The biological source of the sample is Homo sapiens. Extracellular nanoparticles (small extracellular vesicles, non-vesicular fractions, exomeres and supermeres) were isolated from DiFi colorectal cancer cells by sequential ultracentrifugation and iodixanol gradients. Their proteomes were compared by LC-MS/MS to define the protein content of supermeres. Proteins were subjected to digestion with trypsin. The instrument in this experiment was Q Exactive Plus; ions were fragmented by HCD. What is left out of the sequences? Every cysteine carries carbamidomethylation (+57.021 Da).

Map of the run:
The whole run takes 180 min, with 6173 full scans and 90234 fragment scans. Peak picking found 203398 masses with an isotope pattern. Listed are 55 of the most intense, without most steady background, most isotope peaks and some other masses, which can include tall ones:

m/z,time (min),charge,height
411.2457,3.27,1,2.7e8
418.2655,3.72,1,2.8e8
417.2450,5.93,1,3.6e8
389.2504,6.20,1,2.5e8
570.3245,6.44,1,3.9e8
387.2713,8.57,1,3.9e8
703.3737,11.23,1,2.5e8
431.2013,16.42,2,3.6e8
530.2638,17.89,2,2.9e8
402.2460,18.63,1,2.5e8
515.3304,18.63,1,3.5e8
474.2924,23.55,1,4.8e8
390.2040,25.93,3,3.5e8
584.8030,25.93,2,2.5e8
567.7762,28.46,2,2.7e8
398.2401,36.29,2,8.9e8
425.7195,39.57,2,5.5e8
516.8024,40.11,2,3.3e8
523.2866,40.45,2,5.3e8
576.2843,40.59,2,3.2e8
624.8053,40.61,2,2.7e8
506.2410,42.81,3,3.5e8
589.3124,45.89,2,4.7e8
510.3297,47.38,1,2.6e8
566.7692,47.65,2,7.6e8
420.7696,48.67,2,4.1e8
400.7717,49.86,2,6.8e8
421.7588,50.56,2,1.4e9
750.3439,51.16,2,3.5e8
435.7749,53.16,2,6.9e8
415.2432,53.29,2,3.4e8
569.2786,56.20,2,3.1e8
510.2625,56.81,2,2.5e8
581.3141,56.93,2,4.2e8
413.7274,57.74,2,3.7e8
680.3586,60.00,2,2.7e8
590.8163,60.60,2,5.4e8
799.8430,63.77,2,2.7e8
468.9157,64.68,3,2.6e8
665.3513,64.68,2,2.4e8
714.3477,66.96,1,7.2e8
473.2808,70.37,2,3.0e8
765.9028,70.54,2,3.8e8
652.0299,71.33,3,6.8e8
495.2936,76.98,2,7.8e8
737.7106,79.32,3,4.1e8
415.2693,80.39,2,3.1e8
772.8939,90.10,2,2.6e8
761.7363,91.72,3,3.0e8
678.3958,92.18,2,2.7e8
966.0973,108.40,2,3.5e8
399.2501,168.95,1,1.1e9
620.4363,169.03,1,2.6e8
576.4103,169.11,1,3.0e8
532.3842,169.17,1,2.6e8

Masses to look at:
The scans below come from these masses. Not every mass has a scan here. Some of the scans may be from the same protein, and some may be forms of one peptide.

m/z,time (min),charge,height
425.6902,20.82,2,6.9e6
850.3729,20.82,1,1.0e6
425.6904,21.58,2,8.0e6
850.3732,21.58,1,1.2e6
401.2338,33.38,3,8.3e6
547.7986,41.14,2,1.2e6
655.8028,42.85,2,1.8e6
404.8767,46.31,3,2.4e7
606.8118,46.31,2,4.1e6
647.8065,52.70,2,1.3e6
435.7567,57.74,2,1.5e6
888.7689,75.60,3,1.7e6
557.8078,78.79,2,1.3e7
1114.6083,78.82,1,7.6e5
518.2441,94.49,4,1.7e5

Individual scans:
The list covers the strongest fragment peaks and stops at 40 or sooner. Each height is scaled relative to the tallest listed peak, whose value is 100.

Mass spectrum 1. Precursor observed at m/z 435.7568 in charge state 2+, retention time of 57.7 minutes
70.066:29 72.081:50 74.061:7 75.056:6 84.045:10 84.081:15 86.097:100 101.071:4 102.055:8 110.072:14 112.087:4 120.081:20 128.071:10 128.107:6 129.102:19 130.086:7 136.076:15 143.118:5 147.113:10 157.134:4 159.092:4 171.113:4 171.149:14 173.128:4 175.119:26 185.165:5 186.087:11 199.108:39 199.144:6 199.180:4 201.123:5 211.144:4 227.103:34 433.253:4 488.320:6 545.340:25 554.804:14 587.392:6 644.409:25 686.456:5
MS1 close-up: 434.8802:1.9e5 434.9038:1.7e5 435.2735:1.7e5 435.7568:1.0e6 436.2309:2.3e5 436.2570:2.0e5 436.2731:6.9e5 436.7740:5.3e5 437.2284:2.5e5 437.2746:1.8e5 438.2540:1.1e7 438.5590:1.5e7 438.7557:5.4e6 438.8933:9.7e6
Labelled peaks:
175.119: y1 +R
488.320: y4 +LLS
545.340: y5 +G
644.409: y6 +V
227.103: b2 +(+26.02)-AE
70.066: a1
199.108: a2
143.118: internal GL-CO
171.113: internal GL
173.128: internal LS-CO
201.123: internal LS
72.081: immonium V
84.045: immonium E-H2O
86.097: immonium L/I
102.055: immonium E
112.087: immonium R-NH3
Peptide matches:
- (+26.02)-AEVGLLSR 85%
From: Cell migration-inducing and hyaluronan-binding protein (CEMIP, Q8WUJ3)

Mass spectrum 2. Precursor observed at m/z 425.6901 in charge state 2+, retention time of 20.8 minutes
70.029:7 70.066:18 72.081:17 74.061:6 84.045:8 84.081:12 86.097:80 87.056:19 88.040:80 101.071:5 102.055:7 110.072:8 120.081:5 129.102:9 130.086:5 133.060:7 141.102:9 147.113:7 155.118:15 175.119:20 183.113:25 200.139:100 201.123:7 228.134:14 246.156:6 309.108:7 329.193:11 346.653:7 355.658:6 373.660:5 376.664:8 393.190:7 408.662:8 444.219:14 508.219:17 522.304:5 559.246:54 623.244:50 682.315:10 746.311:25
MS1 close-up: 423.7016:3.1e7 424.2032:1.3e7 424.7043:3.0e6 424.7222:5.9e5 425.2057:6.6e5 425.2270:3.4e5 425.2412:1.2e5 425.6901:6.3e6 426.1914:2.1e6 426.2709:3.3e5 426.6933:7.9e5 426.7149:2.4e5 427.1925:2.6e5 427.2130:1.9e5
Labelled peaks:
175.119: y1 +R
246.156: y2 +A
393.190: y3 +M(+15.99)
508.219: y4 +D
623.244: y5 +D
228.134: b2 +NL
329.193: y3-CH4SO
444.219: y4-CH4SO
559.246: y5-CH4SO
87.056: a1
200.139: a2
86.097: immonium L/I
88.040: immonium D
Peptide matches:
- NLDDM(+15.99)AR 99%
From: Cell migration-inducing and hyaluronan-binding protein (CEMIP, Q8WUJ3)

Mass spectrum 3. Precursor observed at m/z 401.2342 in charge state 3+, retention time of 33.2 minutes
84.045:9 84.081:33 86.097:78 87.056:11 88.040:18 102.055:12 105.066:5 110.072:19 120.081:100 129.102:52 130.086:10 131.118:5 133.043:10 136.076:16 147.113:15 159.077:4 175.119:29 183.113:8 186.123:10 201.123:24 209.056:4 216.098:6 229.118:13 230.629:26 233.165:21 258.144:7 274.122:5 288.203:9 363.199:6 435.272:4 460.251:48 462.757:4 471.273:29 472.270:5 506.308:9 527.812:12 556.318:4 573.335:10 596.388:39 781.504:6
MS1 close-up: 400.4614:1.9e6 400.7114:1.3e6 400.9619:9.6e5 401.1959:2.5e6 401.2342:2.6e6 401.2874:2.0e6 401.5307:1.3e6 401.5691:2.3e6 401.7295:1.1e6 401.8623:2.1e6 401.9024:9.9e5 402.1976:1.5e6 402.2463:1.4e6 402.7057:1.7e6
Labelled peaks:
147.113: y1 +K
596.388: y5
781.504: y7 +GK
471.273: y8++ +C
527.812: y9++ +L
129.102: y1-H2O
130.086: y1-NH3
462.757: y8-NH3++
233.165: a2
186.123: internal GK
274.122: internal LC
84.081: immonium K-NH3
86.097: immonium L/I
120.081: immonium F
133.043: immonium C(cam)
Peptide matches:
- FLCGKPVRPK 99%
From: Cell migration-inducing and hyaluronan-binding protein (CEMIP, Q8WUJ3)

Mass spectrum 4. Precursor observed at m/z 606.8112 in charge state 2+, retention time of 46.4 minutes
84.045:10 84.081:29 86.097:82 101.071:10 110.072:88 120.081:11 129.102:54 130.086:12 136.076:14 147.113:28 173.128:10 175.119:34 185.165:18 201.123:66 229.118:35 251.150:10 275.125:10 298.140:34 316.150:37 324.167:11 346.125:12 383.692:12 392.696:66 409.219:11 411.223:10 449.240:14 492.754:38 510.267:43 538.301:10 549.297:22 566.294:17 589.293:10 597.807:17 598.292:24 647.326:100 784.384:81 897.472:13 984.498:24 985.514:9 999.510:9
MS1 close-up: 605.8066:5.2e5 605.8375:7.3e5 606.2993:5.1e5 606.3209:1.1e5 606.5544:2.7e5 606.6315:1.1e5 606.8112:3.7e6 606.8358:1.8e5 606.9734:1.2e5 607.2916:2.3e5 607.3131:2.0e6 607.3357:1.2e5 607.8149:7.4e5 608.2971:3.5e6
Labelled peaks:
175.119: y1 +R
409.219: y3 +FS
510.267: y4 +T
647.326: y5 +H
324.167: y5++
784.384: y6 +H
392.696: y6++
897.472: y7 +I
449.240: y7++
984.498: y8 +S
492.754: y8++
549.297: y9++ +L
229.118: b2 +DL
316.150: b3 +S
566.294: b5 +IH
383.692: y6-H2O++
298.140: b3-H2O
411.223: b4-H2O
201.123: a2
538.301: a5
597.807: p-H2O++
598.292: p-NH3++
251.150: internal IH
275.125: internal HH
86.097: immonium L/I
110.072: immonium H
120.081: immonium F
Peptide matches:
- DLSIHHTFSR 99%
From: Cell migration-inducing and hyaluronan-binding protein (CEMIP, Q8WUJ3)

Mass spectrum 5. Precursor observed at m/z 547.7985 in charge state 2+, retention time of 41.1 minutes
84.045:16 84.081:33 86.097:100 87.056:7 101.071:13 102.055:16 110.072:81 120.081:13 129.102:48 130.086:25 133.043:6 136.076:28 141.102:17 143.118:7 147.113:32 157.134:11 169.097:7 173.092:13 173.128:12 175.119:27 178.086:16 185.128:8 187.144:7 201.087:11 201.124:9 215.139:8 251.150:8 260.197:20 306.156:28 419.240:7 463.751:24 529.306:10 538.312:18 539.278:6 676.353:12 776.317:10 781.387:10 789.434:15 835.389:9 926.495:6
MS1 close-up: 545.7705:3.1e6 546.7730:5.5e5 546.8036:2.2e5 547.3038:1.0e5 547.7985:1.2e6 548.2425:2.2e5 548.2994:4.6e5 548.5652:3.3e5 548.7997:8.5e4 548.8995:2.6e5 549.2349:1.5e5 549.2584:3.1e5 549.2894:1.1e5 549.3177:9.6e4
Labelled peaks:
147.113: y1 +K
260.197: y2 +L
676.353: y6
789.434: y7 +L
926.495: y8 +H
463.751: y8++
169.097: b2 +(+26.02)-AA
306.156: b3 +H
419.240: b4 +L
835.389: b8
129.102: y1-H2O
130.086: y1-NH3
141.102: a2
539.278: p-NH3++
251.150: internal HL
84.045: immonium E-H2O
84.081: immonium K-NH3
86.097: immonium L/I
102.055: immonium E
110.072: immonium H
Peptide matches:
- (+26.02)-AAHLEGTELK 85%
From: Cell migration-inducing and hyaluronan-binding protein (CEMIP, Q8WUJ3)

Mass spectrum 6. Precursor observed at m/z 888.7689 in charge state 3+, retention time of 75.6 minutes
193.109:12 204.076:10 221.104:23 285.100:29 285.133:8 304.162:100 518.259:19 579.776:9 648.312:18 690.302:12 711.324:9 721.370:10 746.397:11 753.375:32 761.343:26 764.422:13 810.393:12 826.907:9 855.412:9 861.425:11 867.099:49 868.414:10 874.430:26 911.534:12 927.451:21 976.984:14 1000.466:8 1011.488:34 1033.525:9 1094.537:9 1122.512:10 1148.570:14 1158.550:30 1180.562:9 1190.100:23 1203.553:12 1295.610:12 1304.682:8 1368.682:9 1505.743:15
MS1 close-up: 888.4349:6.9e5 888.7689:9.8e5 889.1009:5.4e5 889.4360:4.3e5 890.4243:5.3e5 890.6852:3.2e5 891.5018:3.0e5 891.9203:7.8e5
Labelled peaks:
304.162: y2 +ER
518.259: y4 +VD
690.302: y6 +GD
761.343: y7 +A
874.430: y8 +L
1011.488: y9 +H
1295.610: y11 +HF
648.312: y11++
927.451: y16++
976.984: y17++ +V
1033.525: y18++ +L
1190.100: y21++ +GQQ
285.100: b2 +HM(+15.99)
711.324: b6
810.393: b7 +V
1158.550: b10 +GQY
579.776: b10++
1368.682: b12 +PI
1505.743: b13 +H
753.375: b13++
826.907: b14++ +F
1180.562: b21++
221.104: b2-CH4SO
746.397: b7-CH4SO
1094.537: b10-CH4SO
1304.682: b12-CH4SO
867.099: p-CH4SO+++
285.133: internal HF
Peptide matches:
- HM(+15.99)GQQLVGQYPIHFHLAGDVDER via the M+1 peak 99%
From: Cell migration-inducing and hyaluronan-binding protein (CEMIP, Q8WUJ3)

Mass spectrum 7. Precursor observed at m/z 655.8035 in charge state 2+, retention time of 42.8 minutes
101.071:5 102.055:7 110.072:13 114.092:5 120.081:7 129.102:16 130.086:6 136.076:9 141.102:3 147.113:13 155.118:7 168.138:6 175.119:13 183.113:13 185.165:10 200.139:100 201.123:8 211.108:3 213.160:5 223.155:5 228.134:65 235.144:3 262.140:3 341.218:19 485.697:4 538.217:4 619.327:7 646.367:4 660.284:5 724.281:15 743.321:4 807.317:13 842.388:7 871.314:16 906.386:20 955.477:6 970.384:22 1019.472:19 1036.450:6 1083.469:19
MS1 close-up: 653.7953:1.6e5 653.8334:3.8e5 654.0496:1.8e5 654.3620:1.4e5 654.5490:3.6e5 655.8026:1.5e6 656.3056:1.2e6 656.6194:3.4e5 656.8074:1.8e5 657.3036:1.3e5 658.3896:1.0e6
Labelled peaks:
147.113: y1 +K
262.140: y2 +D
538.217: y4 +M(+15.99)E
724.281: y6 +GE
871.314: y7 +M(+15.99)
970.384: y8 +V
485.697: y8++
1083.469: y9 +I
228.134: b2 +NI
341.218: b3 +I
129.102: y1-H2O
130.086: y1-NH3
660.284: y6-CH4SO
807.317: y7-CH4SO
906.386: y8-CH4SO
1019.472: y9-CH4SO
211.108: b2-NH3
200.139: a2
185.165: internal IV-CO
213.160: internal IV
102.055: immonium E
Peptide matches:
- NIIVM(+15.99)GEM(+15.99)EDK 99%
From: Cell migration-inducing and hyaluronan-binding protein (CEMIP, Q8WUJ3)

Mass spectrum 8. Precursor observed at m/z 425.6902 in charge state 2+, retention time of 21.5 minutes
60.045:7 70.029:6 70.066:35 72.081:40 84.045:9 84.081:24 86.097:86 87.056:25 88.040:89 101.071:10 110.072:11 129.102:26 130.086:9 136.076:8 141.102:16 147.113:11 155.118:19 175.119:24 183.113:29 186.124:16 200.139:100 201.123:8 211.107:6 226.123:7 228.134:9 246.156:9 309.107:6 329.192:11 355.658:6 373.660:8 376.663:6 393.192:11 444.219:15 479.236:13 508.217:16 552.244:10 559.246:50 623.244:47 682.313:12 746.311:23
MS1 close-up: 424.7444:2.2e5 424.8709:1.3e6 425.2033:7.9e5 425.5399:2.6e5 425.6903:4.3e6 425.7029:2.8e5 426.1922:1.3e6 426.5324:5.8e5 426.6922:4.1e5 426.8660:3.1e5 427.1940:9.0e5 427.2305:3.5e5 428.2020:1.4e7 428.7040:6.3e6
Same precursor as scan 2. Recurring here: scan 2's b2, y1, y2, y3, y4 and y5.
Labelled peaks:
175.119: y1 +R
246.156: y2 +A
393.192: y3 +M(+15.99)
508.217: y4 +D
623.244: y5 +D
228.134: b2 +NL
329.192: y3-CH4SO
444.219: y4-CH4SO
559.246: y5-CH4SO
211.107: b2-NH3
87.056: a1
200.139: a2
86.097: immonium L/I
88.040: immonium D
Peptide matches:
- NLDDM(+15.99)AR 99%
From: Cell migration-inducing and hyaluronan-binding protein (CEMIP, Q8WUJ3)

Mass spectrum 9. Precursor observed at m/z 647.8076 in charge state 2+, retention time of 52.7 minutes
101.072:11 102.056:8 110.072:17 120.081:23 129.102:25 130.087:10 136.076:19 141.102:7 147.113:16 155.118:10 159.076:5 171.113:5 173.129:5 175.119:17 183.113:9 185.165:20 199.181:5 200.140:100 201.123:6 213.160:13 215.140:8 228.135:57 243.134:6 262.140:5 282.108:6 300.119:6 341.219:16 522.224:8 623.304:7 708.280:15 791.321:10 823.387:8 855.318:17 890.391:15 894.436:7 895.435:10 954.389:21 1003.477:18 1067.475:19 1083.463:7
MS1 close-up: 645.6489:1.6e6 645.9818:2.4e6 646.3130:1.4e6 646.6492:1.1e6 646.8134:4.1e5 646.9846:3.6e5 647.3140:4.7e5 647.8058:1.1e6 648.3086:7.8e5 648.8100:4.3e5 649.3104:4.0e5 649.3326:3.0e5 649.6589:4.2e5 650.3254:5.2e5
Against scan 7, the neutral mass is about 15.99 Da lighter. The peaks in common include that scan's b2, b3, y1 and y2. Shifted by that mass: scan 7's y4 to 522.224, y6 to 708.280, y7 to 855.318, y8 to 954.389, y9 to 1067.475.
Labelled peaks:
147.113: y1 +K
262.140: y2 +D
522.224: y4 +ME
708.280: y6 +GE
855.318: y7 +M(+15.99)
954.389: y8 +V
1067.475: y9 +I
228.135: b2 +NI
341.219: b3 +I
129.102: y1-H2O
130.087: y1-NH3
791.321: y7-CH4SO
890.391: y8-CH4SO
1003.477: y9-CH4SO
200.140: a2
185.165: internal IV-CO
213.160: internal IV
102.056: immonium E
Peptide matches:
- NIIVM(+15.99)GEMEDK 99%
From: Cell migration-inducing and hyaluronan-binding protein (CEMIP, Q8WUJ3)

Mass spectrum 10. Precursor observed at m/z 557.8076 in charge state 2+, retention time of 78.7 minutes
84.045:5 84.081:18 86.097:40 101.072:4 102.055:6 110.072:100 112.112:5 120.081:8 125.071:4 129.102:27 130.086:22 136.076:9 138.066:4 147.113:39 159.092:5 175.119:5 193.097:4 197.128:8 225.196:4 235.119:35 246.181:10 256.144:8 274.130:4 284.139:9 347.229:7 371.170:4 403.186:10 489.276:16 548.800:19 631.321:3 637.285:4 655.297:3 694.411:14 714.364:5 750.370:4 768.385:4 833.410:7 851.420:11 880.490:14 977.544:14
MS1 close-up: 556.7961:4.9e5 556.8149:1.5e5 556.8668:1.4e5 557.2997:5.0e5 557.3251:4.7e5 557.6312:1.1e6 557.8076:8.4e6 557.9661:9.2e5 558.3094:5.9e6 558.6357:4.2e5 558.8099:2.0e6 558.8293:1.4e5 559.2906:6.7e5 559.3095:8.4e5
Labelled peaks:
147.113: y1 +K
246.181: y2 +V
347.229: y3 +T
694.411: y6 +SFL
880.490: y7 +W
977.544: y8 +P
489.276: y8++
235.119: b2 +HP
655.297: b5 +WSF
768.385: b6 +L
129.102: y1-H2O
130.086: y1-NH3
403.186: b3-H2O
637.285: b5-H2O
750.370: b6-H2O
851.420: b7-H2O
548.800: p-H2O++
256.144: internal PW-CO
284.139: internal PW
371.170: internal PWS
631.321: internal PWSFL
84.081: immonium K-NH3
86.097: immonium L/I
110.072: immonium H
120.081: immonium F
159.092: immonium W
Peptide matches:
- HPWSFLTVK 99%
From: Cell migration-inducing and hyaluronan-binding protein (CEMIP, Q8WUJ3)

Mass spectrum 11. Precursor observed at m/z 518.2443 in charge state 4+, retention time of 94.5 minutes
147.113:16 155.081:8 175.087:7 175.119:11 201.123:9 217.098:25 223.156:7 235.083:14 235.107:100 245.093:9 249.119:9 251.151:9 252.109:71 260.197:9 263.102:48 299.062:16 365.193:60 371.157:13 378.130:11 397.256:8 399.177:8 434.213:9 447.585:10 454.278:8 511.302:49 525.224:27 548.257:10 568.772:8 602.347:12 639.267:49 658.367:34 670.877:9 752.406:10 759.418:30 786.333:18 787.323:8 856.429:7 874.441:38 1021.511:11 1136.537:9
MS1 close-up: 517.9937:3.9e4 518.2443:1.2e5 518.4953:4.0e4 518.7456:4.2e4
Labelled peaks:
147.113: y1 +K
260.197: y2 +I
397.256: y3 +H
454.278: y4 +G
511.302: y5 +G
658.367: y6 +F
759.418: y7 +T
874.441: y8 +D
1021.511: y9 +F
1136.537: y10 +D
568.772: y10++
252.109: b2 +NH
365.193: b3 +I
525.224: b4 +C
639.267: b5 +N
786.333: b6 +F
856.429: y8-H2O
235.083: b2-NH3
223.156: internal HI-CO
235.107: internal FD-CO
251.151: internal HI
263.102: internal FD
378.130: internal DFD
399.177: internal FGGH
Peptide matches:
- NHICNFFDFDTFGGHIK via the M+1 peak 99%
From: Cell migration-inducing and hyaluronan-binding protein (CEMIP, Q8WUJ3)

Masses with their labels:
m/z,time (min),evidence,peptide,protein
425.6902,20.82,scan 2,NLDDM(+15.99)AR,CEMIP
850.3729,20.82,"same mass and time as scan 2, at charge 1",NLDDM(+15.99)AR,CEMIP
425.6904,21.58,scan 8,NLDDM(+15.99)AR,CEMIP
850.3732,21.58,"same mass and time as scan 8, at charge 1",NLDDM(+15.99)AR,CEMIP
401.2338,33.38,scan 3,FLCGKPVRPK,CEMIP
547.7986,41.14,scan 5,(+26.02)-AAHLEGTELK,CEMIP
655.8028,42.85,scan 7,NIIVM(+15.99)GEM(+15.99)EDK,CEMIP
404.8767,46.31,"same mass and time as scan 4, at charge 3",DLSIHHTFSR,CEMIP
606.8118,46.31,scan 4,DLSIHHTFSR,CEMIP
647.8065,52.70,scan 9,NIIVM(+15.99)GEMEDK,CEMIP
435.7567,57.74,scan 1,(+26.02)-AEVGLLSR,CEMIP
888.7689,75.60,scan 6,HM(+15.99)GQQLVGQYPIHFHLAGDVDER via the M+1 peak,CEMIP
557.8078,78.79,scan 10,HPWSFLTVK,CEMIP
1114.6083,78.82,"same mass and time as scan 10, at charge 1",HPWSFLTVK,CEMIP
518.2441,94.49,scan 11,NHICNFFDFDTFGGHIK via the M+1 peak,CEMIP

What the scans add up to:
- Scans 1, 2, 3, 4, 5, 6, 7, 8, 9, 10 and 11: 9 peptides of Cell migration-inducing and hyaluronan-binding protein (CEMIP, Q8WUJ3). These scans cover residues 243-249, 267-275, 401-410, 489-507, 513-529, 536-568 and 579-588 of its 1361 residues.